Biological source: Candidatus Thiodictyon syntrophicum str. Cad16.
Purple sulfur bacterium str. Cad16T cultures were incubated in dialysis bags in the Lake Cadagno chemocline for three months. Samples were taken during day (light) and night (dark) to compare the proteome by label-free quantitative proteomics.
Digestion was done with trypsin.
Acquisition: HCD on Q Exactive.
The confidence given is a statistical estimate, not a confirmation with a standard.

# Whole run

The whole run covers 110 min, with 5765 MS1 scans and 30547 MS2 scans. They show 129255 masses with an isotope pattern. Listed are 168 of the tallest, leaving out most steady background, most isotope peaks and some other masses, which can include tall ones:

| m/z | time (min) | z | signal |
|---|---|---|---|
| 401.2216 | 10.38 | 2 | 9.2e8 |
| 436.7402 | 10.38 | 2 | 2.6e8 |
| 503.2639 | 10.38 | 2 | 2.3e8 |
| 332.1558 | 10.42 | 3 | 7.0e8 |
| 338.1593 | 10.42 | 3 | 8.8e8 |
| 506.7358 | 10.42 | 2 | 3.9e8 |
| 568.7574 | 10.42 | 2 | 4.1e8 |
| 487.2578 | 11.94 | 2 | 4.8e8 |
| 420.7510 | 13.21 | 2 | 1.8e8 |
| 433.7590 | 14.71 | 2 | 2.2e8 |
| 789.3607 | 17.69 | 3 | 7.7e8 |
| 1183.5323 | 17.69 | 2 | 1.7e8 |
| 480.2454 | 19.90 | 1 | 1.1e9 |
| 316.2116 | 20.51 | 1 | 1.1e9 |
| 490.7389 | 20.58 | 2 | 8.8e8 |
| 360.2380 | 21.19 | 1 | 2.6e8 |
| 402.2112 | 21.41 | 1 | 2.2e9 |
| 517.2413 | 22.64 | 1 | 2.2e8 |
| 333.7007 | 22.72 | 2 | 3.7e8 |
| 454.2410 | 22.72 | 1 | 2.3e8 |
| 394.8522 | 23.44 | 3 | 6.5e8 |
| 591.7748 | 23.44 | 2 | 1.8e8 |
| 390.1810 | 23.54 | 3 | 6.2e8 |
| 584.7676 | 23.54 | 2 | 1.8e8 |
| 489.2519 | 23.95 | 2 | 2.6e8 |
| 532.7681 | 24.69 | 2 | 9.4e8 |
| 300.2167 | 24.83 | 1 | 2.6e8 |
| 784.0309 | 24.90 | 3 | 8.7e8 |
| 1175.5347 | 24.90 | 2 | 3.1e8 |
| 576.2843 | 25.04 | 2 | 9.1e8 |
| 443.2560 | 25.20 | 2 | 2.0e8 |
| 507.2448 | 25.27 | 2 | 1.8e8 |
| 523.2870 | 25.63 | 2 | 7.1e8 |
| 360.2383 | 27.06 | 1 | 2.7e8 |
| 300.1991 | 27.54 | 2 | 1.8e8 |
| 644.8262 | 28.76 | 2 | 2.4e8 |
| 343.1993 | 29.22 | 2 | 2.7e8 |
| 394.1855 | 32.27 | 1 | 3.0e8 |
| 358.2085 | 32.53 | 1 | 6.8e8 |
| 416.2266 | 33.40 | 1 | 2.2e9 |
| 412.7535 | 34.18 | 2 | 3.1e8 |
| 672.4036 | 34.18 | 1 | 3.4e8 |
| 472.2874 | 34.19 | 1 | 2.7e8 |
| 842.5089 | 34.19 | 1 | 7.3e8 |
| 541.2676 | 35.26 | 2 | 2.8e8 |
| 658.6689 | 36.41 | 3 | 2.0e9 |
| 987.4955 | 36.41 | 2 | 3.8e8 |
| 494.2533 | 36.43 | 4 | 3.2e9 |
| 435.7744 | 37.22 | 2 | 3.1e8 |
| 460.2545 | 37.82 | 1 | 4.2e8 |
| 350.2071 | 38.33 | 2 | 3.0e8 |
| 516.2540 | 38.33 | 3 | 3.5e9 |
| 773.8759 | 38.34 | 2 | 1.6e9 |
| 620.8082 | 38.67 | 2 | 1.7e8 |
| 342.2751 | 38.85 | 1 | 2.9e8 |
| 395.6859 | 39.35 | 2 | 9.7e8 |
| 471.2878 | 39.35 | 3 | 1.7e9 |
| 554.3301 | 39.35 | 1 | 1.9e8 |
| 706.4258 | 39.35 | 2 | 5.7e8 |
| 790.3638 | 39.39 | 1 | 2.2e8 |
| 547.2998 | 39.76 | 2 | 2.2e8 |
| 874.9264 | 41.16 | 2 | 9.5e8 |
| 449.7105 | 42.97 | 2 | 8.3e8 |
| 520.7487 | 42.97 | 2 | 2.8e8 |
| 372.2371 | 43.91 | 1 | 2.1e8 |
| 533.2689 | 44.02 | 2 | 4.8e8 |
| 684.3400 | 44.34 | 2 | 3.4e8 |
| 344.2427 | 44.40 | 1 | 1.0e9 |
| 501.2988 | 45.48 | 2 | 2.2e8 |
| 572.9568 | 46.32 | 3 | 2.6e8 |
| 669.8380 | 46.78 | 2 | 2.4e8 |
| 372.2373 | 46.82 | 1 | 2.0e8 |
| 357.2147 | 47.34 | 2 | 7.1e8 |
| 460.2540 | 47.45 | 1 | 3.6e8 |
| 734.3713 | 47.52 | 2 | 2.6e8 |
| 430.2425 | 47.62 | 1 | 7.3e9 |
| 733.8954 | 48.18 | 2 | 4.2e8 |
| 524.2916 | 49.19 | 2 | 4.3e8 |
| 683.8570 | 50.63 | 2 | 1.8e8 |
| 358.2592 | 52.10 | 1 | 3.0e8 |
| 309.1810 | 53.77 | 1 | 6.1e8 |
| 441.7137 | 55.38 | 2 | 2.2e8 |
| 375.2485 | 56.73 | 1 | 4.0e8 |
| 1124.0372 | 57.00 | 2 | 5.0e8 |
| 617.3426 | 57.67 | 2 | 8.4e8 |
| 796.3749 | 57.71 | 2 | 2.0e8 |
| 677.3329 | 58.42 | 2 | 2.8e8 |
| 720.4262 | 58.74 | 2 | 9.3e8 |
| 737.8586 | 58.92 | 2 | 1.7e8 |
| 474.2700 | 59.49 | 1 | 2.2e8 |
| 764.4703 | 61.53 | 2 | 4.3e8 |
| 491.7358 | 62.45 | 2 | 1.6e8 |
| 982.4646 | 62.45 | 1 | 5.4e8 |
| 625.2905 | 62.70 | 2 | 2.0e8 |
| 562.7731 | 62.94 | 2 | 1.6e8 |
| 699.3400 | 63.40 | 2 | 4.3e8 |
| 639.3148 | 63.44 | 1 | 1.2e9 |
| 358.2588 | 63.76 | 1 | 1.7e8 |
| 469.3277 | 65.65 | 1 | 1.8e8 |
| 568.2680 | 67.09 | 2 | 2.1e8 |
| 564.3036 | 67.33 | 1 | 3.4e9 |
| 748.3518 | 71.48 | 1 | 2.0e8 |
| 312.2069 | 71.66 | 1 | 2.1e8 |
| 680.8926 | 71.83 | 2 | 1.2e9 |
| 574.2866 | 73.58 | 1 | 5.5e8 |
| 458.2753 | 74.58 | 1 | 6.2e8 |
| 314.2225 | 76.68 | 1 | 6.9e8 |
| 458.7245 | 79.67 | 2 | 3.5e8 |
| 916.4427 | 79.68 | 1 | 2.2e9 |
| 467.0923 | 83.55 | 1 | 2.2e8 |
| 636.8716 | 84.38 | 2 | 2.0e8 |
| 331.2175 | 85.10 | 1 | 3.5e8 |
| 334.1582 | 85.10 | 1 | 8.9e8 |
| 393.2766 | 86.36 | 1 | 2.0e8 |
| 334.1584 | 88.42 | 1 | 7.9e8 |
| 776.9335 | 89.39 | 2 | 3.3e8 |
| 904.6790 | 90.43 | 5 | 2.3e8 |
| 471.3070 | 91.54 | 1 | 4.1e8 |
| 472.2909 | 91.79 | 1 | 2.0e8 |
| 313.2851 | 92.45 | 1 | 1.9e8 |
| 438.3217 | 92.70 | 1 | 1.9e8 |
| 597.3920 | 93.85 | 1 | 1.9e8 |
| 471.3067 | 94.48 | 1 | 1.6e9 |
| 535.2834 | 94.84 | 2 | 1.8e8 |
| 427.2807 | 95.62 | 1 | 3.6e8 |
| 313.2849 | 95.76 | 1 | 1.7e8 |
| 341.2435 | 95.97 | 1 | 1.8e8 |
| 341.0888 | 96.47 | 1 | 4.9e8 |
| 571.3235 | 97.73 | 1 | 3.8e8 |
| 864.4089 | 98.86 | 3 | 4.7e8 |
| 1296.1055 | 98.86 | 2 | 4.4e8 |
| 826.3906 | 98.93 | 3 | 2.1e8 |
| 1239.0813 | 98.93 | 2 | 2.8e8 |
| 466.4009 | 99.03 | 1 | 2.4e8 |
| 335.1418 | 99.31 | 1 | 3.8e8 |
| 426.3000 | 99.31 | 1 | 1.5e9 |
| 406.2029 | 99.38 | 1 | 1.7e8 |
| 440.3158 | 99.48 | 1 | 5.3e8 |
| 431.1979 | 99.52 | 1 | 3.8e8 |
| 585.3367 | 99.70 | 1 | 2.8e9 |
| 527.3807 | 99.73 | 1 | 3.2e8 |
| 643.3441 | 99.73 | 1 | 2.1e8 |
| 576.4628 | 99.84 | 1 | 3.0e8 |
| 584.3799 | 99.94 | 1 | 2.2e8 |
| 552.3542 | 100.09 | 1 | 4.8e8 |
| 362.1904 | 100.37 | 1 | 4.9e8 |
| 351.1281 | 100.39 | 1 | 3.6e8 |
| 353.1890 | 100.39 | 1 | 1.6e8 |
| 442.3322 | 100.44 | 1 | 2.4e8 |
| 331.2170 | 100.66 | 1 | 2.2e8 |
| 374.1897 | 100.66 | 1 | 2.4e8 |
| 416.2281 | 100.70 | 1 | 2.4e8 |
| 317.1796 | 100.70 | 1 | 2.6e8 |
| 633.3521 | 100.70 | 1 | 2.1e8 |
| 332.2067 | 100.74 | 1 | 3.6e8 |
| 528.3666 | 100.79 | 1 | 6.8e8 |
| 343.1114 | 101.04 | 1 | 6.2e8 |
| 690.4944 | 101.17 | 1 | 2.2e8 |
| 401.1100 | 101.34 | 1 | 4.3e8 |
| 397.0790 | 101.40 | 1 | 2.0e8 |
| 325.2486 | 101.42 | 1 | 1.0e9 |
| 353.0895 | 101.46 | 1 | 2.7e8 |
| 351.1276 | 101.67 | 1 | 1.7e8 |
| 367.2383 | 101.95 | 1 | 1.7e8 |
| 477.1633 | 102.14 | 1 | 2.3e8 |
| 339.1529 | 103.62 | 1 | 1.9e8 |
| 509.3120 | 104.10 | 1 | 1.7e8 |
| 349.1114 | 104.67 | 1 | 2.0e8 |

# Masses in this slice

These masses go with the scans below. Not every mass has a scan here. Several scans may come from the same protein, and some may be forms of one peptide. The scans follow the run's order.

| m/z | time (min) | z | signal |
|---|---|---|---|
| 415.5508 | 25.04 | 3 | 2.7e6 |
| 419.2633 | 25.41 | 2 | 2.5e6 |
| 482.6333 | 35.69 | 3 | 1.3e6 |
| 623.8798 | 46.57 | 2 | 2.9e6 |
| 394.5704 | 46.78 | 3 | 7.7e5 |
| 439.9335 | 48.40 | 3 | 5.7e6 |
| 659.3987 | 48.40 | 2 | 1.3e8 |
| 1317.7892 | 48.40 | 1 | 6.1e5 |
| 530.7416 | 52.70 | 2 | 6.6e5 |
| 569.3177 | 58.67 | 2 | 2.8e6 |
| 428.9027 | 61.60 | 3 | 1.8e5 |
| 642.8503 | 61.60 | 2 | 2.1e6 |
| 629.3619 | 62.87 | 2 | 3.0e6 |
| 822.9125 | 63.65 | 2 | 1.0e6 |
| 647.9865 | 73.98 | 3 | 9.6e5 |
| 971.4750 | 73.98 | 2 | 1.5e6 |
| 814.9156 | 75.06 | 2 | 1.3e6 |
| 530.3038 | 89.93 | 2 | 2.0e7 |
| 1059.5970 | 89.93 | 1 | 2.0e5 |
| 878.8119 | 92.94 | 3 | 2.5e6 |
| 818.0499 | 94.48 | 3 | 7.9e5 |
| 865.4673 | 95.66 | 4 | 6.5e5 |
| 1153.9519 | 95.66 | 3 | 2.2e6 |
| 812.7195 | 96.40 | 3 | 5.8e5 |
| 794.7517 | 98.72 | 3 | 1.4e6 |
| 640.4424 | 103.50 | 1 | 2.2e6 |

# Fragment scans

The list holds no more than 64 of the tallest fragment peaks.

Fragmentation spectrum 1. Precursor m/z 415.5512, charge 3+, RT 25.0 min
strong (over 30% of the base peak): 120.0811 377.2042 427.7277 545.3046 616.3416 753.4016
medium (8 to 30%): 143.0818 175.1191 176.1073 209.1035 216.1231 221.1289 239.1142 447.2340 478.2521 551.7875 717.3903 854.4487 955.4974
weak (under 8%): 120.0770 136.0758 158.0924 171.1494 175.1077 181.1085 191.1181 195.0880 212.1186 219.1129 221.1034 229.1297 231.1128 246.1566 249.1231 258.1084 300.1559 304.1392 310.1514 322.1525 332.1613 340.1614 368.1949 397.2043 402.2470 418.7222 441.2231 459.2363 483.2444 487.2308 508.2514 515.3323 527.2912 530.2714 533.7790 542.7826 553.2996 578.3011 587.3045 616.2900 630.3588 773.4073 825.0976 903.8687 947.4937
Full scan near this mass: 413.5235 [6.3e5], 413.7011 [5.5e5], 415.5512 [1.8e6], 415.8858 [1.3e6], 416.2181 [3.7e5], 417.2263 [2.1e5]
Fragment assignments: 120.0811: F immonium, 143.0818: b2, 158.0924: y1-NH3, 175.1191: y1, 181.1085: int HA-CO, 191.1181: int AF-CO, 209.1035: int HA, 219.1129: int AF, 221.1034: int TH-H2O, 221.1289: int FT-CO, 229.1297: y2-NH3, 231.1128: int FT-H2O, 239.1142: int TH, 246.1566: y2, 249.1231: int FT, 258.1084: int AEG, 300.1559: int EGL, 310.1514: int THA, 322.1525: int TTH-H2O, 340.1614: int TTH, 368.1949: y7-H2O++, 377.2042: y7++, 418.7222: y8-H2O++, 427.7277: y8++, 478.2521: y9++, 487.2308: int FTTH, 527.2912: y5-H2O, 542.7826: y10-H2O++, 545.3046: y5, 551.7875: y10++, 578.3011: y11-H2O++, 587.3045: y11++, 616.3416: y6, 753.4016: y7, 854.4487: y8, 955.4974: y9
Best candidate: AAFTTHAEGLAR
Match confidence: 99%
Competing matches: none in contention
Source protein: phosphoenolpyruvate--protein phosphotransferase (THSYN_16765, A0A2K8UBK4, Candidatus Thiodictyon)

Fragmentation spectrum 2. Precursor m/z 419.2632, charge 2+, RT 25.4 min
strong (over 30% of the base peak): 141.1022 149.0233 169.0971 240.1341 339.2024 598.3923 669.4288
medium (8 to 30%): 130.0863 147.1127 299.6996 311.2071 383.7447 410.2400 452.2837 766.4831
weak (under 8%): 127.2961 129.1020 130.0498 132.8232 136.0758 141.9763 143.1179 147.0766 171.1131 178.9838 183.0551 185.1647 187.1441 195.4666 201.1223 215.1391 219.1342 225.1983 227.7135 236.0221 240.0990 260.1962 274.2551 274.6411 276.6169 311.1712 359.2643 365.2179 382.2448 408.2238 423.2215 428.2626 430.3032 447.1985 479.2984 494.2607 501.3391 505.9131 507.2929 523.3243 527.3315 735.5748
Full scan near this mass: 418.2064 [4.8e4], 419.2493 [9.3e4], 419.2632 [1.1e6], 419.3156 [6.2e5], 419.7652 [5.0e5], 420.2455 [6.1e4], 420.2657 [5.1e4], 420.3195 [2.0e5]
Fragment assignments: 129.1020: y1-H2O, 130.0863: y1-NH3, 141.1022: a2, 143.1179: int AV-CO, 147.1127: y1, 169.0971: b2, 171.1131: int AV, 240.1341: b3, 260.1962: y2, 299.6996: y6++, 311.1712: int APAA, 339.2024: int PAAV, 359.2643: y3, 383.7447: y8++, 408.2238: b5, 430.3032: y4, 452.2837: int PAAVI, 501.3391: y5, 507.2929: int PAPAAV, 598.3923: y6, 669.4288: y7, 766.4831: y8
Best candidate: APAPAAVIK
Match confidence: 99%
Competing matches: none in contention
Source protein: Light-harvesting protein (THSYN_31145, A0A2K8UIN0, Candidatus Thiodictyon)

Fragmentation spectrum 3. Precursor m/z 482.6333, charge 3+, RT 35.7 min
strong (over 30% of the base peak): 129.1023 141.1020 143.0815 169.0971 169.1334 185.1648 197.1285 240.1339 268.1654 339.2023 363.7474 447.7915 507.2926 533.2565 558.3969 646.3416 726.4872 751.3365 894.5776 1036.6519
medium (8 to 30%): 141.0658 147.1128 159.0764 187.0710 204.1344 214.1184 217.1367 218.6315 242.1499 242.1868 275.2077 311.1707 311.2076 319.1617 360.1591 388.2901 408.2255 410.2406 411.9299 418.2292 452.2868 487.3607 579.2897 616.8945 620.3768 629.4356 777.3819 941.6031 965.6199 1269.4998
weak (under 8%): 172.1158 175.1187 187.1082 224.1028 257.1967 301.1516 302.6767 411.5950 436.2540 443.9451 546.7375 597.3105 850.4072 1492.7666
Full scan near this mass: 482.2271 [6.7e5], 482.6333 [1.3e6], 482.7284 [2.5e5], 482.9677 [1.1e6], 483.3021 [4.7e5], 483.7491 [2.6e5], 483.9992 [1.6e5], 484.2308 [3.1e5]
Fragment assignments: 129.1023: y1-H2O, 143.0815: b2, 147.1128: y1, 214.1184: b3, 240.1339: int AAP, 242.1499: int VAA, 257.1967: y2-H2O, 268.1654: int APV, 275.2077: y2, 311.1707: b4, 339.2023: int AAPV, 363.7474: y7++, 388.2901: y3, 408.2255: int PAPAA, 410.2406: b5, 411.5950: y13+++, 411.9299: y13+++ isotope, 436.2540: int PVAAP, 447.7915: y9++, 452.2868: int PAAVI, 487.3607: y4, 507.2926: int PVAAPA, 558.3969: y5, 616.8945: y13++, 629.4356: y6, 726.4872: y7, 894.5776: y9, 965.6199: y10, 1036.6519: y11
Best candidate: AAAPVAAPAPAAVIKK
Match confidence: 99%
Competing matches: none in contention
Source protein: Light-harvesting protein (THSYN_31145, A0A2K8UIN0, Candidatus Thiodictyon)
Likely co-fragmented peptide: ADMIDVDGK/2 at m/z 482.23, with 187.0710: b2, 204.1344: y2, 319.1617: y3, 418.2292: y4, 533.2565: y5, 646.3416: y6, 777.3819: y7

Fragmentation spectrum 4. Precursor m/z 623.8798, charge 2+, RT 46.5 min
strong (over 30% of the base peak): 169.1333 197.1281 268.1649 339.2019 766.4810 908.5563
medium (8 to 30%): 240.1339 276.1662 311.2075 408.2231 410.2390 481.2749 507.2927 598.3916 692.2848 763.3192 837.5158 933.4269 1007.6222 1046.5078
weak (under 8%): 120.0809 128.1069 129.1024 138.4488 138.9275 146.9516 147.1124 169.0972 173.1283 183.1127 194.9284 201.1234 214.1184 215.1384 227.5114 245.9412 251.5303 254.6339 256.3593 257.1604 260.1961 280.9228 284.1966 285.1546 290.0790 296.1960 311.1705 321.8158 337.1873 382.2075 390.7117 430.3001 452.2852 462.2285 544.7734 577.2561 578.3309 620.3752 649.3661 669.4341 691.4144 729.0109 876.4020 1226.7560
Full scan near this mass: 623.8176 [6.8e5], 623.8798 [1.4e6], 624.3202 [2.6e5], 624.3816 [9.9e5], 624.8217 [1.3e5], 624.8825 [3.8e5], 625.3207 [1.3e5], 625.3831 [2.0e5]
Against scan 3, this peptide measures about 199.13 Da lighter. Recurring here: scan 3's y1. Moved by the same mass: scan 3's y6 to 430.3001 (y4 here), y10 to 766.4810 (y8 here), y11 to 837.5158 (y9 here).
Fragment assignments: 129.1024: y1-H2O, 147.1124: y1, 169.0972: int AP, 169.1333: int PV-CO, 197.1281: int PV, 240.1339: b3, 260.1961: y2, 268.1649: int APV, 284.1966: int AVI, 311.1705: int AAPA, 311.2075: a4, 337.1873: int APAP, 339.2019: b4, 408.2231: int PAPAA, 410.2390: b5, 430.3001: y4, 452.2852: int PAAVI, 481.2749: b6, 507.2927: int PVAAPA, 578.3309: b7, 598.3916: y6, 649.3661: b8, 669.4341: y7, 766.4810: y8, 837.5158: y9, 908.5563: y10, 1007.6222: y11
Best candidate: AAPVAAPAPAAVIK
Match confidence: 99%
Competing matches: none in contention
Source protein: Light-harvesting protein (THSYN_31145, A0A2K8UIN0, Candidatus Thiodictyon)

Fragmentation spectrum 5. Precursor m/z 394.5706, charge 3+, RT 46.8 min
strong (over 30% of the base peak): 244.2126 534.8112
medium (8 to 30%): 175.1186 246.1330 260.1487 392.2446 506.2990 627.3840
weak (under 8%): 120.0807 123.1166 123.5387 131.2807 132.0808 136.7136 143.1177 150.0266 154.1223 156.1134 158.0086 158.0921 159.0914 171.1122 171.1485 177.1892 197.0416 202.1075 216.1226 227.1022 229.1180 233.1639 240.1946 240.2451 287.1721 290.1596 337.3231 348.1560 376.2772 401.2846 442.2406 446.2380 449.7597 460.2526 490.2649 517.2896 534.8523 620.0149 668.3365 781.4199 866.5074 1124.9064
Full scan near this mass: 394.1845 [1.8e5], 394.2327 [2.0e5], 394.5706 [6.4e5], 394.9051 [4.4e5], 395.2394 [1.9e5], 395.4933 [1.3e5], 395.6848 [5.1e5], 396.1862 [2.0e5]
Fragment assignments: 143.1177: a2, 158.0921: y1-NH3, 171.1122: b2, 175.1186: y1, 227.1022: int PE, 229.1180: int LD, 392.2446: y6++, 401.2846: y3, 442.2406: int GLDR, 449.7597: y7++, 506.2990: y8++, 534.8112: y9++, 627.3840: y5, 781.4199: b7
Best candidate: IGLDRPEILR
Match confidence: 99%
Competing matches: none in contention
Source protein: phosphoenolpyruvate--protein phosphotransferase (THSYN_16765, A0A2K8UBK4, Candidatus Thiodictyon)

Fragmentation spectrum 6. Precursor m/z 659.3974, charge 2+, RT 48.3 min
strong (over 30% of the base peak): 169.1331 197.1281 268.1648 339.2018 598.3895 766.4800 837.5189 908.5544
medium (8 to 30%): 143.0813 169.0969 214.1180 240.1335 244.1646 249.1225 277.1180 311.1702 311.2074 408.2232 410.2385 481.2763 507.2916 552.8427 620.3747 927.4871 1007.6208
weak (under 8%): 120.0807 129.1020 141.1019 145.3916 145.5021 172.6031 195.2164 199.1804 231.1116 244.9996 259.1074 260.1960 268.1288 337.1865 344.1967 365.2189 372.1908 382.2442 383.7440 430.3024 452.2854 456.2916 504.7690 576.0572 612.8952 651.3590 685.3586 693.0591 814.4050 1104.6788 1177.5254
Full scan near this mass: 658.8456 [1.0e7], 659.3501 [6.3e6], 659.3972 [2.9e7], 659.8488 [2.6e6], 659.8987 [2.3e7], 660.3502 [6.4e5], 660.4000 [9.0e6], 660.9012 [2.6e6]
Relative to scan 4, this peptide measures about 71.04 Da heavier. Shared peaks include that scan's y2, y4, y6, y8, y9, y10 and y11. Shifted by that mass: that scan's b3 to 311.1702 (b4 here), b4 to 410.2385 (b5 here), b5 to 481.2763 (b6 here).
Fragment assignments: 129.1020: y1-H2O, 141.1019: int AP-CO, 143.0813: b2, 169.0969: int AP, 169.1331: int PV-CO, 197.1281: int PV, 214.1180: b3, 240.1335: int AAP, 260.1960: y2, 268.1648: int APV, 311.1702: b4, 337.1865: int APAP, 339.2018: int AAPV, 382.2442: a5, 383.7440: y8++, 408.2232: int PAPAA, 410.2385: b5, 430.3024: y4, 452.2854: int PAAVI, 481.2763: b6, 507.2916: int PVAAPA, 552.8427: y12++, 598.3895: y6, 766.4800: y8, 837.5189: y9, 908.5544: y10, 1007.6208: y11, 1104.6788: y12
Best candidate: AAAPVAAPAPAAVIK
Match confidence: 99%
Competing matches: none in contention
Source protein: Light-harvesting protein (THSYN_31145, A0A2K8UIN0, Candidatus Thiodictyon)

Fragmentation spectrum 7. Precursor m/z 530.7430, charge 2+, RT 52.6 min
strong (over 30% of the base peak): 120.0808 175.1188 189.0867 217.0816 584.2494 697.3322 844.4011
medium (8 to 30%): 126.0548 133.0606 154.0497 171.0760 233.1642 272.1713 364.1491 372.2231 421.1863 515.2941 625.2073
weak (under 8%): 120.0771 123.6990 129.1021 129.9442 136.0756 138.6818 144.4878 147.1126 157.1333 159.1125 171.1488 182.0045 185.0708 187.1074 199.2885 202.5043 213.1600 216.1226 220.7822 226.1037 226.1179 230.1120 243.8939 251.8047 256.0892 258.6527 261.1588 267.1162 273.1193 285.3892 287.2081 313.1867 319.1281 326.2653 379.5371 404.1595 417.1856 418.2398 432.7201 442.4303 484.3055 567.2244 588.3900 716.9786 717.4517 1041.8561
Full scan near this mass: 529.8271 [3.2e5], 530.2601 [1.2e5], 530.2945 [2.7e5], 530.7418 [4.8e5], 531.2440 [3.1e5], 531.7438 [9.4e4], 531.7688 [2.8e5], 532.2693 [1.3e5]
Fragment assignments: 120.0808: F immonium, 136.0756: Y immonium, 175.1188: y1, 189.0867: a2, 217.0816: b2, 233.1642: int FL-CO, 261.1588: int FL, 273.1193: y2-NH3, 364.1491: b3, 404.1595: y3-NH3, 421.1863: y3, 567.2244: y4-NH3, 584.2494: y4, 697.3322: y5, 844.4011: y6
Best candidate: SEFLYMDR
Match confidence: 99%
Competing matches: none in contention
Source protein: phosphoenolpyruvate--protein phosphotransferase (THSYN_16765, A0A2K8UBK4, Candidatus Thiodictyon)

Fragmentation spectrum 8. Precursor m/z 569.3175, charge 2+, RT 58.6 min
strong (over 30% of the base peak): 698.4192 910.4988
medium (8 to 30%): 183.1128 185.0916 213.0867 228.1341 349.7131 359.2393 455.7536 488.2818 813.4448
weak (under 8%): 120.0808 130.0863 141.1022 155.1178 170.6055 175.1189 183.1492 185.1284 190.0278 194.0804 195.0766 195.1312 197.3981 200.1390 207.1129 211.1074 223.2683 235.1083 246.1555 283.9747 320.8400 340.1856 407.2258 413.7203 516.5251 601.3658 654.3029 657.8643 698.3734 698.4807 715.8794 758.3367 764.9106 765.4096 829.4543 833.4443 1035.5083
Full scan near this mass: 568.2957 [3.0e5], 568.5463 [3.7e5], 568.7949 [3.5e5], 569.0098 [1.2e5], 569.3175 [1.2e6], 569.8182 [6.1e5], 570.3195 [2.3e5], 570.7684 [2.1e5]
Fragment assignments: 175.1189: y1, 185.0916: int PD-CO, 185.1284: int IA, 200.1390: a2, 211.1074: b2-NH3, 213.0867: int PD, 228.1341: b2, 246.1555: y2, 340.1856: int PLE, 349.7131: y6++, 359.2393: y3, 407.2258: y7++, 455.7536: y8++, 488.2818: y4, 601.3658: y5, 698.4192: y6, 813.4448: y7, 910.4988: y8
Best candidate: LNPDPLEIAR
Match confidence: 99%
Competing matches: none in contention
Source protein: phosphoenolpyruvate--protein phosphotransferase (THSYN_16765, A0A2K8UBK4, Candidatus Thiodictyon)

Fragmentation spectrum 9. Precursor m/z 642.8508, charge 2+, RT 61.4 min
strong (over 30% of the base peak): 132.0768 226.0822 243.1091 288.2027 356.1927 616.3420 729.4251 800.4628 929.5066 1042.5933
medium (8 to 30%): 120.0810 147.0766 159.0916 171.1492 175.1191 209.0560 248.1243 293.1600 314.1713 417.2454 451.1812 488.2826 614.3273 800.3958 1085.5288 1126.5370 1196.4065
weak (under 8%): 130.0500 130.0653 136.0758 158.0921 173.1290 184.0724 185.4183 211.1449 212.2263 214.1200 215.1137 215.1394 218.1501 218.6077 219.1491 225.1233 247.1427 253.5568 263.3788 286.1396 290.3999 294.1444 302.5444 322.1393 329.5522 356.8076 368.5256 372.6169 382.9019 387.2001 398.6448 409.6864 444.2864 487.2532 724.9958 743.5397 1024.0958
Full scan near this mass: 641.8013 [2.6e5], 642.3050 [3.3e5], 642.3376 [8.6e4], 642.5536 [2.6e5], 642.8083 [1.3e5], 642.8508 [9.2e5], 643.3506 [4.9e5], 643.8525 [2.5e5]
Fragment assignments: 158.0921: y1-NH3, 175.1191: y1, 215.1137: a2, 226.0822: b2-NH3, 243.1091: b2, 288.2027: y2, 314.1713: int LEA, 356.1927: b3, 417.2454: y3, 488.2826: y4, 616.3420: y5, 729.4251: y6, 800.4628: y7, 929.5066: y8, 1042.5933: y9
Best candidate: NQLEALQAELR
Match confidence: 99%
Competing matches: none in contention
Source protein: phosphoenolpyruvate--protein phosphotransferase (THSYN_16765, A0A2K8UBK4, Candidatus Thiodictyon)

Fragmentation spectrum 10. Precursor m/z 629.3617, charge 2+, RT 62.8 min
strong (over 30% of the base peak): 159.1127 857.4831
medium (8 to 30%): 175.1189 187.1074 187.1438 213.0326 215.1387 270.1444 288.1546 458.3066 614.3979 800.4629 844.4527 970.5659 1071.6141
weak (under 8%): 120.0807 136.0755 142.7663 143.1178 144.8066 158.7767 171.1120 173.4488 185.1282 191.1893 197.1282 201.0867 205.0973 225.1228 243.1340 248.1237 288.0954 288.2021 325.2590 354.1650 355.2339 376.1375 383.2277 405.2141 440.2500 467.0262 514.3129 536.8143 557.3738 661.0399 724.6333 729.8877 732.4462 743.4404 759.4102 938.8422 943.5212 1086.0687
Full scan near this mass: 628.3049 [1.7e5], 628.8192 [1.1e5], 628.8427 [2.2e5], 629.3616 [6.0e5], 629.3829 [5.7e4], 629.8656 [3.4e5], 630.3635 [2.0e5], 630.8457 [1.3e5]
Fragment assignments: 143.1178: int LG-CO, 159.1127: a2, 171.1120: int LG, 175.1189: y1, 187.1074: b2, 187.1438: int TL-CO, 197.1282: int TL-H2O, 215.1387: int TL, 270.1444: b3-H2O, 288.1546: b3, 288.2021: y2, 383.2277: b4-H2O, 440.2500: b5-H2O, 458.3066: y4, 557.3738: y5, 614.3979: y6, 743.4404: y7, 800.4629: y8, 857.4831: y9, 970.5659: y10, 1071.6141: y11
Best candidate: SVTLGGEGVGLLR
Match confidence: 99%
Competing matches: none in contention
Source protein: phosphoenolpyruvate--protein phosphotransferase (THSYN_16765, A0A2K8UBK4, Candidatus Thiodictyon)

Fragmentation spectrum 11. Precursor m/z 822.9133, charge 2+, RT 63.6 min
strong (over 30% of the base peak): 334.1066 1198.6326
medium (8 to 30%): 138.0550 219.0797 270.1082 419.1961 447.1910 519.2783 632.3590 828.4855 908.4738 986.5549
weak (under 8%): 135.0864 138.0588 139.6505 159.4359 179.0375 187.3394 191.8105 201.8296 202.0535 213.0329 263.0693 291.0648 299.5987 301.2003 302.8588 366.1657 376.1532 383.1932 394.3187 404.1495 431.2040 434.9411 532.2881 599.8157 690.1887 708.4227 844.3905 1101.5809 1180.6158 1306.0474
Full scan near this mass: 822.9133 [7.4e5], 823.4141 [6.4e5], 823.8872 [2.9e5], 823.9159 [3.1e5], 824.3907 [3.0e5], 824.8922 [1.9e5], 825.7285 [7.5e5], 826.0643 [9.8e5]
Fragment assignments: 219.0797: b2, 263.0693: int M[Oxidation]D, 270.1082: b3-CH4SO, 334.1066: b3, 376.1532: int M[Oxidation]DL, 383.1932: b4-CH4SO, 419.1961: a4, 447.1910: b4, 519.2783: y5, 599.8157: y12++, 632.3590: y6, 828.4855: y8, 986.5549: y10, 1101.5809: y11, 1180.6158: y12-H2O, 1198.6326: y12
Best candidate: AM[Oxidation]DLPDGTPVILDGSK
Match confidence: 99%
Competing matches: none in contention
Source protein: phosphoenolpyruvate--protein phosphotransferase (THSYN_16765, A0A2K8UBK4, Candidatus Thiodictyon)

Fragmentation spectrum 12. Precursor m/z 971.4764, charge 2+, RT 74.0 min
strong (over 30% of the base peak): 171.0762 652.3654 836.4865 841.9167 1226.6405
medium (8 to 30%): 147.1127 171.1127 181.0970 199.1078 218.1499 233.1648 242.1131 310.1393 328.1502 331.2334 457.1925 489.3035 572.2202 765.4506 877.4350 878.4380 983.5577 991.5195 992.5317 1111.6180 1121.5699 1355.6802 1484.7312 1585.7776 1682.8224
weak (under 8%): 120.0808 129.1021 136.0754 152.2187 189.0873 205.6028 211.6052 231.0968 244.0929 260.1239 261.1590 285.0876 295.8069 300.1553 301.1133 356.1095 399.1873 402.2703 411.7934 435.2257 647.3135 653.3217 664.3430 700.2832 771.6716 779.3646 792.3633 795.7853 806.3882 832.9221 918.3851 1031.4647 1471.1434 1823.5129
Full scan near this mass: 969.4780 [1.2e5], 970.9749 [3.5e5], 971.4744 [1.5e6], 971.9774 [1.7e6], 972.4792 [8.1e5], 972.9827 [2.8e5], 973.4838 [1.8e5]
Fragment assignments: 120.0808: F immonium, 129.1021: y1-H2O, 136.0754: Y immonium, 147.1127: y1, 171.0762: b2-H2O, 171.1127: int PT-CO, 181.0970: int PT-H2O, 189.0873: b2, 199.1078: int PT, 218.1499: y2, 231.0968: int TE, 242.1131: b3-H2O, 244.0929: int DQ, 260.1239: b3, 310.1393: int PTE-H2O, 328.1502: int PTE, 331.2334: y3, 399.1873: int APTE, 402.2703: y4, 435.2257: int AIYS, 457.1925: int PTEE, 489.3035: y5, 572.2202: int PTEED, 652.3654: y6, 765.4506: y7, 836.4865: y8, 841.9167: y15++, 877.4350: y16++, 983.5577: y9, 1111.6180: y10, 1226.6405: y11, 1355.6802: y12, 1484.7312: y13, 1585.7776: y14, 1682.8224: y15
Best candidate: TSAPTEEDQFAIYSAIAK
Match confidence: 99%
Competing matches: none in contention
Source protein: phosphoenolpyruvate--protein phosphotransferase (THSYN_16765, A0A2K8UBK4, Candidatus Thiodictyon)

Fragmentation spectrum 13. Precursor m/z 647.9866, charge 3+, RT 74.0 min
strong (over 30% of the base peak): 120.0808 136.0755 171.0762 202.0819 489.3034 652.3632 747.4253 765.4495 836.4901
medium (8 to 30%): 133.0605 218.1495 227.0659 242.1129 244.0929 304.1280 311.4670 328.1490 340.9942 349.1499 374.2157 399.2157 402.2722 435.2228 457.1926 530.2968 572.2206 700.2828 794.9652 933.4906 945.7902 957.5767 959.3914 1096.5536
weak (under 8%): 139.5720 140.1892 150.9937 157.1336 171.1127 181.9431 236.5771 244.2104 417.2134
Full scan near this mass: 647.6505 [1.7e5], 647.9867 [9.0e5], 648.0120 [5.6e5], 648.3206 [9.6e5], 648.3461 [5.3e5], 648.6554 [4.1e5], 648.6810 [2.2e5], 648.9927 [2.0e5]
Same neutral mass as scan 12, in a different charge state and at about the same time. The peaks in common include that scan's y2, y4, y5, y6, y7 and y8.
Fragment assignments: 120.0808: F immonium, 136.0755: Y immonium, 171.0762: b2-H2O, 218.1495: y2, 242.1129: b3-H2O, 244.0929: int DQ, 328.1490: int PTE, 402.2722: y4, 435.2228: int AIYS, 457.1926: int PTEE, 489.3034: y5, 572.2206: int PTEED, 652.3632: y6, 765.4495: y7, 836.4901: y8, 959.3914: b9
Best candidate: TSAPTEEDQFAIYSAIAK
Match confidence: 90%
Competing matches: none in contention
Source protein: phosphoenolpyruvate--protein phosphotransferase (THSYN_16765, A0A2K8UBK4, Candidatus Thiodictyon)
Likely co-fragmented peptide: SNFLITLGYGEPGALHPR/3 at m/z 648.01, with 202.0819: b2, 349.1499: b3, 747.4253: y7, 933.4906: y9, 1096.5536: y10

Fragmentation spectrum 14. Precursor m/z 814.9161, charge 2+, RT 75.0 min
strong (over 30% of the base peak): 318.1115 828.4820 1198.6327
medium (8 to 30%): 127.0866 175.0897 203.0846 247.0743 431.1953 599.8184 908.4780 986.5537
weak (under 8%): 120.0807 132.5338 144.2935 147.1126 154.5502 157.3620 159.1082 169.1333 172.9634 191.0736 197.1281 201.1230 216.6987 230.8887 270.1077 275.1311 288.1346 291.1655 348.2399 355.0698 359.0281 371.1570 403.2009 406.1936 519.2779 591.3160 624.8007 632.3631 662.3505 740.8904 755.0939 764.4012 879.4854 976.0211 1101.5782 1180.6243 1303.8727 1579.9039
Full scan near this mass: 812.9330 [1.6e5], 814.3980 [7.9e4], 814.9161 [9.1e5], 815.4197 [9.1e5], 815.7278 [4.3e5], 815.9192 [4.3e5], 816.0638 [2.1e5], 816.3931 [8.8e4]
Against scan 11, this peptide measures about 15.99 Da lighter. Recurring here: that scan's y5, y6, y8, y10, y11, y12 and y12++. Moved by the same mass: that scan's b2 to 203.0846, b3 to 318.1115, b4 to 431.1953.
Fragment assignments: 147.1126: y1, 169.1333: int PV-CO, 175.0897: a2, 197.1281: int PV, 203.0846: b2, 247.0743: int MD, 270.1077: int PDG, 291.1655: y3, 318.1115: b3, 371.1570: int PDGT, 403.2009: a4, 406.1936: y4, 431.1953: b4, 519.2779: y5, 599.8184: y12++, 632.3631: y6, 828.4820: y8, 986.5537: y10, 1101.5782: y11, 1180.6243: y12-H2O, 1198.6327: y12
Best candidate: AMDLPDGTPVILDGSK
Match confidence: 99%
Competing matches: none in contention
Source protein: phosphoenolpyruvate--protein phosphotransferase (THSYN_16765, A0A2K8UBK4, Candidatus Thiodictyon)

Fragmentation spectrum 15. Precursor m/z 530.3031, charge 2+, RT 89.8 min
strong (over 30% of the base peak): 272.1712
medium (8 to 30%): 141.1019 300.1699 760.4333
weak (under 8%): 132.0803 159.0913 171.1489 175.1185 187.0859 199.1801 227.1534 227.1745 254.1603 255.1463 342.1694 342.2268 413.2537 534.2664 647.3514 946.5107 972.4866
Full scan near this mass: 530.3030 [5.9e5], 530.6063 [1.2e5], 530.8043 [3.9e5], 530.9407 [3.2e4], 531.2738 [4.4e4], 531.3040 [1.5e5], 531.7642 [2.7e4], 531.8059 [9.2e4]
Fragment assignments: 159.0913: W immonium, 175.1185: y1, 199.1801: int LI-CO, 227.1745: int LI, 254.1603: y2-H2O, 255.1463: y2-NH3, 272.1712: y2, 300.1699: b2, 413.2537: b3, 534.2664: y4, 647.3514: y5, 760.4333: y6, 946.5107: y7
Best candidate: IWLIFDPR
Match confidence: 99%
Competing matches: none in contention
Source protein: Light-harvesting protein (THSYN_31145, A0A2K8UIN0, Candidatus Thiodictyon)

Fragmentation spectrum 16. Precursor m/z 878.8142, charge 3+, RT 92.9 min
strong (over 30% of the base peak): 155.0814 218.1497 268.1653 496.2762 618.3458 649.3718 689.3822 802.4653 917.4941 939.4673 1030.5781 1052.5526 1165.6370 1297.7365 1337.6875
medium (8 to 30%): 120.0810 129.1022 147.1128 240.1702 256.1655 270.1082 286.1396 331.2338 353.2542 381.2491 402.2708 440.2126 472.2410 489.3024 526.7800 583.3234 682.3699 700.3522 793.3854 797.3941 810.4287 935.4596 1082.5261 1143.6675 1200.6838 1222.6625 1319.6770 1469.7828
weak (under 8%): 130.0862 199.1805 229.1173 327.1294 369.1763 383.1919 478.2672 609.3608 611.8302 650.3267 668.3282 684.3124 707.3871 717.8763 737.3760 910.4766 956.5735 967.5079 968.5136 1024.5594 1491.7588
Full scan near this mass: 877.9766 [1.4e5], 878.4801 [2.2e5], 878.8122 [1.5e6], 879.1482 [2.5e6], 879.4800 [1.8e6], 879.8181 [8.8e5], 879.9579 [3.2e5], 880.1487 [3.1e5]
Fragment assignments: 120.0810: F immonium, 129.1022: y1-H2O, 130.0862: y1-NH3, 147.1128: y1, 155.0814: int PG, 218.1497: y2, 229.1173: int LD, 256.1655: b3, 268.1653: int PGL, 270.1082: int GDP, 286.1396: int LGD, 327.1294: int GDPG, 331.2338: y3, 381.2491: int PGLL, 383.1919: int LGDP, 402.2708: y4, 489.3024: y5, 496.2762: int PGLLD, 526.7800: b10++, 583.3234: b11++, 609.3608: int PGLLDI, 611.8302: b12++, 618.3458: y6, 649.3718: y13++, 682.3699: b7, 689.3822: y7, 717.8763: b14++, 737.3760: b15-H2O++, 802.4653: y8, 810.4287: b8, 917.4941: y9, 939.4673: b9, 968.5136: y19-NH3++, 1024.5594: a10, 1030.5781: y10, 1052.5526: b10, 1143.6675: y11, 1165.6370: b11, 1200.6838: y12, 1222.6625: b12, 1297.7365: y13, 1319.6770: b13-H2O, 1337.6875: b13, 1469.7828: y15, 1491.7588: b15
Best candidate: AAIFAAHQELLGDPGLLDIAESAIAK
Match confidence: 99%
Competing matches: none in contention
Source protein: phosphoenolpyruvate--protein phosphotransferase (THSYN_16765, A0A2K8UBK4, Candidatus Thiodictyon)

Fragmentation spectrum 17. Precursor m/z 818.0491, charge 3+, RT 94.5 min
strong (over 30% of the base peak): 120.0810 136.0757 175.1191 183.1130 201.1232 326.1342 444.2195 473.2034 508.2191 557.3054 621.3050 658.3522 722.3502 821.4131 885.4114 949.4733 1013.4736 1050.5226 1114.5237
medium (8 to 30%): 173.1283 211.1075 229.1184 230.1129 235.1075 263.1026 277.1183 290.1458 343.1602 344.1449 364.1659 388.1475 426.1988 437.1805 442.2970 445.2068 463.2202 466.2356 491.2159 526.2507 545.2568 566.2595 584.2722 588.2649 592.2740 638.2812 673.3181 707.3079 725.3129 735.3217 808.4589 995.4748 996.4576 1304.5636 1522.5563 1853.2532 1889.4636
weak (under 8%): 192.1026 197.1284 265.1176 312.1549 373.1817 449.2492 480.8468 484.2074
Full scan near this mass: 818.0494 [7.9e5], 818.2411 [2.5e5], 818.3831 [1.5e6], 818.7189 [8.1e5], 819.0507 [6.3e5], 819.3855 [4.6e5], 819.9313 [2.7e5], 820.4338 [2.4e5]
Fragment assignments: 120.0810: F immonium, 136.0757: Y immonium, 175.1191: y1, 201.1232: a2, 211.1075: b2-H2O, 229.1184: b2, 230.1129: int TQ, 235.1075: int FS, 263.1026: int DF, 265.1176: int YT, 290.1458: y2, 326.1342: b3-H2O, 343.1602: int NDL, 344.1449: b3, 373.1817: y3-CH4SO, 388.1475: int GTND, 437.1805: y3, 444.2195: y4-CH4SO, 463.2202: a4, 473.2034: b4-H2O, 491.2159: b4, 508.2191: y4, 557.3054: y5-CH4SO, 621.3050: y5, 638.2812: b5, 658.3522: y6-CH4SO, 707.3079: b6-H2O, 722.3502: y6, 725.3129: b6, 821.4131: y7-CH4SO, 885.4114: y7, 949.4733: y8-CH4SO, 996.4576: b9, 1013.4736: y8, 1050.5226: y9-CH4SO, 1114.5237: y9
Best candidate: EVDFFSIGTNDLTQYTLAM[Oxidation]DR
Match confidence: 99%
Competing matches: none in contention
Source protein: phosphoenolpyruvate--protein phosphotransferase (THSYN_16765, A0A2K8UBK4, Candidatus Thiodictyon)

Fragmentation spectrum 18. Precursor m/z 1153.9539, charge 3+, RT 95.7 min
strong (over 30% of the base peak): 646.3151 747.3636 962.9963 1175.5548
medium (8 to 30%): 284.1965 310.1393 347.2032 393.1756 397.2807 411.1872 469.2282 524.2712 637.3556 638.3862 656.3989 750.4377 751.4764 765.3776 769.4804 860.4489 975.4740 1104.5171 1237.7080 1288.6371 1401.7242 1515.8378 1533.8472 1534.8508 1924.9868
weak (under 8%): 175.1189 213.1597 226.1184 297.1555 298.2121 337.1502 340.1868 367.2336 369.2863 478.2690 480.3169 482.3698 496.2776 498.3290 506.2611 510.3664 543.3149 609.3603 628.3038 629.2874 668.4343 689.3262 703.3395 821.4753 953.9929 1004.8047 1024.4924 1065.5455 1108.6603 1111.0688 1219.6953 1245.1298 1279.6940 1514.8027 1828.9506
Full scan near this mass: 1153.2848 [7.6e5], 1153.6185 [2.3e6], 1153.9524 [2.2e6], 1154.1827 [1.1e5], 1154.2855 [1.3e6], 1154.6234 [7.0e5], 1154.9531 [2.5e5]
Fragment assignments: 175.1189: y1, 213.1597: b2, 226.1184: int PQ, 284.1965: b3, 297.1555: int PQA, 298.2121: int LAI, 310.1393: int PPD, 340.1868: int PLE, 347.2032: y3, 369.2863: a4, 397.2807: b4, 411.1872: int PPDT, 469.2282: int PLEE, 482.3698: a5, 510.3664: b5, 524.2712: int PPDTI, 628.3038: y6-H2O, 629.2874: y6-NH3, 637.3556: int PPDTIL, 646.3151: y6, 668.4343: b7, 747.3636: y7, 751.4764: b8-H2O, 769.4804: b8, 860.4489: y8, 953.9929: y18-H2O++, 962.9963: y18++, 975.4740: y9, 1104.5171: y10, 1108.6603: b11, 1111.0688: y21++, 1175.5548: y11, 1219.6953: b12-H2O, 1237.7080: b12, 1288.6371: y12, 1401.7242: y13, 1514.8027: y14, 1515.8378: b15-H2O, 1533.8472: b15, 1534.8508: b15 isotope, 1924.9868: y18
Best candidate: VLAIITGTPLEEPQAPPDTILIAEDLTPSDTAR at M+2
Match confidence: 99%
Competing matches: none in contention
Source protein: phosphoenolpyruvate--protein phosphotransferase (THSYN_16765, A0A2K8UBK4, Candidatus Thiodictyon)

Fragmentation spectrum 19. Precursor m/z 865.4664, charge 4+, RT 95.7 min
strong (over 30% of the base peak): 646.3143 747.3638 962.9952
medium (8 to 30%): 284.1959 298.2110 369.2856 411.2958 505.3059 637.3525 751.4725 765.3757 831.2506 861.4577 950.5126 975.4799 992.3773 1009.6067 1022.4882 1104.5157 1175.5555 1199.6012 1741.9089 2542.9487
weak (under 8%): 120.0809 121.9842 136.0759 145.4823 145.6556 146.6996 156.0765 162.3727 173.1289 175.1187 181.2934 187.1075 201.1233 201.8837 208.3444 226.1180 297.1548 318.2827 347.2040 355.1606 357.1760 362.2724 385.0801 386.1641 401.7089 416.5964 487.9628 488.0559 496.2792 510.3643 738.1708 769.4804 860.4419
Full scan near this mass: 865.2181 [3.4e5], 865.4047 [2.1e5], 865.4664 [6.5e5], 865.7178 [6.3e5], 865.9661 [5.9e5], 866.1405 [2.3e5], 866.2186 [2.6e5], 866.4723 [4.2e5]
Fragment assignments: 175.1187: y1, 226.1180: int PQ, 284.1959: b3, 297.1548: int PQA, 298.2110: int LAI, 347.2040: y3, 355.1606: int EPQ, 357.1760: int TGTP, 411.2958: int LAII, 510.3643: b5, 637.3525: int PPDTIL, 646.3143: y6, 747.3638: y7, 751.4725: b8-H2O, 769.4804: b8, 860.4419: y8, 962.9952: y18++, 975.4799: y9, 1104.5157: y10, 1175.5555: y11
Best candidate: VLAIITGTPLEEPQAPPDTILIAEDLTPSDTAR at M+1
Match confidence: 90%
Competing matches: none in contention
Source protein: phosphoenolpyruvate--protein phosphotransferase (THSYN_16765, A0A2K8UBK4, Candidatus Thiodictyon)

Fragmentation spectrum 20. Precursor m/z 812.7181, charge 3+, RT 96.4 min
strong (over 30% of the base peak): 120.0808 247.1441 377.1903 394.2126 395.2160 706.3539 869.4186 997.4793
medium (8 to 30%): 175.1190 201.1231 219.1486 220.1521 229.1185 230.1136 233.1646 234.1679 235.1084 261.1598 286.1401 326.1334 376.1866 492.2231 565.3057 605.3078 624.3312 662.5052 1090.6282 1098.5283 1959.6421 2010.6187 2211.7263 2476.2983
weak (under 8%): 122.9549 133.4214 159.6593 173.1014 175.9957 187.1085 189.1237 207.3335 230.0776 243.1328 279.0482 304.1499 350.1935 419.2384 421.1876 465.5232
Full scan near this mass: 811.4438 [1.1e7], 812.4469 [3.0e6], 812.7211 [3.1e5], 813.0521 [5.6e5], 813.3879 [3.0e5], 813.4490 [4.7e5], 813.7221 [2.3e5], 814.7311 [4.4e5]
Relative to scan 17, this peptide measures about 15.99 Da lighter. Shared peaks include that scan's b2 and y1. Moved by the same mass: that scan's y3 to 421.1876, y4 to 492.2231, y5 to 605.3078, y6 to 706.3539, y7 to 869.4186.
Fragment assignments: 120.0808: F immonium, 175.1190: y1, 201.1231: a2, 229.1185: b2, 326.1334: b3-H2O, 421.1876: y3, 492.2231: y4, 605.3078: y5, 706.3539: y6, 869.4186: y7, 997.4793: y8, 1098.5283: y9
Best candidate: EVDFFSIGTNDLTQYTLAMDR
Match confidence: 90%
Competing matches: none in contention
Source protein: phosphoenolpyruvate--protein phosphotransferase (THSYN_16765, A0A2K8UBK4, Candidatus Thiodictyon)

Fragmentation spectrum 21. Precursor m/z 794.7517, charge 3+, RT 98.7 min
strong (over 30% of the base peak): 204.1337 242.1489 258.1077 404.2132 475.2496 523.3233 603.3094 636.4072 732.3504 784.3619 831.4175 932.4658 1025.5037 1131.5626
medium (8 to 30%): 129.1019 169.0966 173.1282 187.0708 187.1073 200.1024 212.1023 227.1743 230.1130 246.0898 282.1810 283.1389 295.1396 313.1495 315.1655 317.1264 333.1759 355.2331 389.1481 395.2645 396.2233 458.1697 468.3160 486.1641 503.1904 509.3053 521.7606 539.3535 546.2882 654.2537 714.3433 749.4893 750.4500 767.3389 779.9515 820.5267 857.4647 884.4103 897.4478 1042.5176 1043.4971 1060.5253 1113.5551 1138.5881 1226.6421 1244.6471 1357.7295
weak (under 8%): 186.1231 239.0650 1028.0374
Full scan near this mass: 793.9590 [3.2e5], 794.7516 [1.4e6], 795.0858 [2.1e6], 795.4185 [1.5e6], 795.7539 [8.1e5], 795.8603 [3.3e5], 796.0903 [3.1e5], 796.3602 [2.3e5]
Fragment assignments: 129.1019: y1-H2O, 169.0966: int PA, 186.1231: y2-H2O, 187.0708: b2, 187.1073: y2-NH3, 200.1024: int AQ, 204.1337: y2, 212.1023: int NP, 227.1743: int IL, 230.1130: a3, 242.1489: int LQ, 246.0898: int MN, 258.1077: b3, 282.1810: int PAI, 283.1389: int NPA, 315.1655: y3-H2O, 317.1264: int AMN, 333.1759: y3, 355.2331: int ILQ, 389.1481: b4, 395.2645: int PAIL, 396.2233: int NPAI, 404.2132: y4, 468.3160: int ILQL, 475.2496: y5, 486.1641: b5-NH3, 503.1904: b5, 521.7606: y11-H2O++, 523.3233: int PAILQ, 546.2882: y6, 603.3094: y7, 636.4072: int PAILQL, 654.2537: b7-NH3, 714.3433: y8-H2O, 732.3504: y8, 767.3389: b8-NH3, 784.3619: b8, 831.4175: y9, 897.4478: b9, 932.4658: y10, 1025.5037: b10, 1042.5176: y11-H2O, 1043.4971: y11-NH3, 1060.5253: y11, 1113.5551: y12-H2O, 1131.5626: y12, 1138.5881: b11, 1226.6421: y13-H2O, 1244.6471: y13, 1357.7295: y14
Best candidate: ADAMNPAILQLIAQTVEGAAAEGK
Match confidence: 99%
Competing matches: none in contention
Source protein: phosphoenolpyruvate--protein phosphotransferase (THSYN_16765, A0A2K8UBK4, Candidatus Thiodictyon)

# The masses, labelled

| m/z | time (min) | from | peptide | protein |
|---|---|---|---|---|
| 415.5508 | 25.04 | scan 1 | AAFTTHAEGLAR | phosphoenolpyruvate--protein phosphotransferase (A0A2K8UBK4) |
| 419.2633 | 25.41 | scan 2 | APAPAAVIK | Light-harvesting protein (A0A2K8UIN0) |
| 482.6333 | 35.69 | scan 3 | AAAPVAAPAPAAVIKK | Light-harvesting protein (A0A2K8UIN0) |
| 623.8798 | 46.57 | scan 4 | AAPVAAPAPAAVIK | Light-harvesting protein (A0A2K8UIN0) |
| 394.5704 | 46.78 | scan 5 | IGLDRPEILR | phosphoenolpyruvate--protein phosphotransferase (A0A2K8UBK4) |
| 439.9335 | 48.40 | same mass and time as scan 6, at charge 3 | AAAPVAAPAPAAVIK | Light-harvesting protein (A0A2K8UIN0) |
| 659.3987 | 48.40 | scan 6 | AAAPVAAPAPAAVIK | Light-harvesting protein (A0A2K8UIN0) |
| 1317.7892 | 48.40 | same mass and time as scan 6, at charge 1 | AAAPVAAPAPAAVIK | Light-harvesting protein (A0A2K8UIN0) |
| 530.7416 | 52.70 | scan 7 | SEFLYMDR | phosphoenolpyruvate--protein phosphotransferase (A0A2K8UBK4) |
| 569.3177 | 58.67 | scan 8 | LNPDPLEIAR | phosphoenolpyruvate--protein phosphotransferase (A0A2K8UBK4) |
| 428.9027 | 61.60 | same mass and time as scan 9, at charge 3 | NQLEALQAELR | phosphoenolpyruvate--protein phosphotransferase (A0A2K8UBK4) |
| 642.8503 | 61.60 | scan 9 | NQLEALQAELR | phosphoenolpyruvate--protein phosphotransferase (A0A2K8UBK4) |
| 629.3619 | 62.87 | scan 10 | SVTLGGEGVGLLR | phosphoenolpyruvate--protein phosphotransferase (A0A2K8UBK4) |
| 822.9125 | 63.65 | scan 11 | AM[Oxidation]DLPDGTPVILDGSK | phosphoenolpyruvate--protein phosphotransferase (A0A2K8UBK4) |
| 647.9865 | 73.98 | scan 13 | TSAPTEEDQFAIYSAIAK | phosphoenolpyruvate--protein phosphotransferase (A0A2K8UBK4) |
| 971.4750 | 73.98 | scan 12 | TSAPTEEDQFAIYSAIAK | phosphoenolpyruvate--protein phosphotransferase (A0A2K8UBK4) |
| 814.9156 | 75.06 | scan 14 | AMDLPDGTPVILDGSK | phosphoenolpyruvate--protein phosphotransferase (A0A2K8UBK4) |
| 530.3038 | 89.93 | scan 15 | IWLIFDPR | Light-harvesting protein (A0A2K8UIN0) |
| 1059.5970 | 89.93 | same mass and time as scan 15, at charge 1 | IWLIFDPR | Light-harvesting protein (A0A2K8UIN0) |
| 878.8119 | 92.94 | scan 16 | AAIFAAHQELLGDPGLLDIAESAIAK | phosphoenolpyruvate--protein phosphotransferase (A0A2K8UBK4) |
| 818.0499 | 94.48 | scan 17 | EVDFFSIGTNDLTQYTLAM[Oxidation]DR | phosphoenolpyruvate--protein phosphotransferase (A0A2K8UBK4) |
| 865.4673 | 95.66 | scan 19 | VLAIITGTPLEEPQAPPDTILIAEDLTPSDTAR at M+1 | phosphoenolpyruvate--protein phosphotransferase (A0A2K8UBK4) |
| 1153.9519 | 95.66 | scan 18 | VLAIITGTPLEEPQAPPDTILIAEDLTPSDTAR at M+2 | phosphoenolpyruvate--protein phosphotransferase (A0A2K8UBK4) |
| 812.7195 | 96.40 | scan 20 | EVDFFSIGTNDLTQYTLAMDR | phosphoenolpyruvate--protein phosphotransferase (A0A2K8UBK4) |
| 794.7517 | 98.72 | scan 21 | ADAMNPAILQLIAQTVEGAAAEGK | phosphoenolpyruvate--protein phosphotransferase (A0A2K8UBK4) |
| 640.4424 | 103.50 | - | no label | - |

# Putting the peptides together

- Scans 1, 5, 7, 8, 9, 10, 11, 12, 13, 14, 16, 17, 18, 19, 20 and 21: 12 peptides of phosphoenolpyruvate--protein phosphotransferase (THSYN_16765, A0A2K8UBK4, Candidatus Thiodictyon). These scans cover residues 332-342, 350-375, 385-396, 416-448, 487-502, 507-516, 562-600, 640-649, 718-738 and 747-770 of its 842 residues.
- Scans 2, 3, 4, 6 and 15: 5 peptides of Light-harvesting protein (THSYN_31145, A0A2K8UIN0, Candidatus Thiodictyon). These scans cover residues 4-11 and 61-76 of its 76 residues.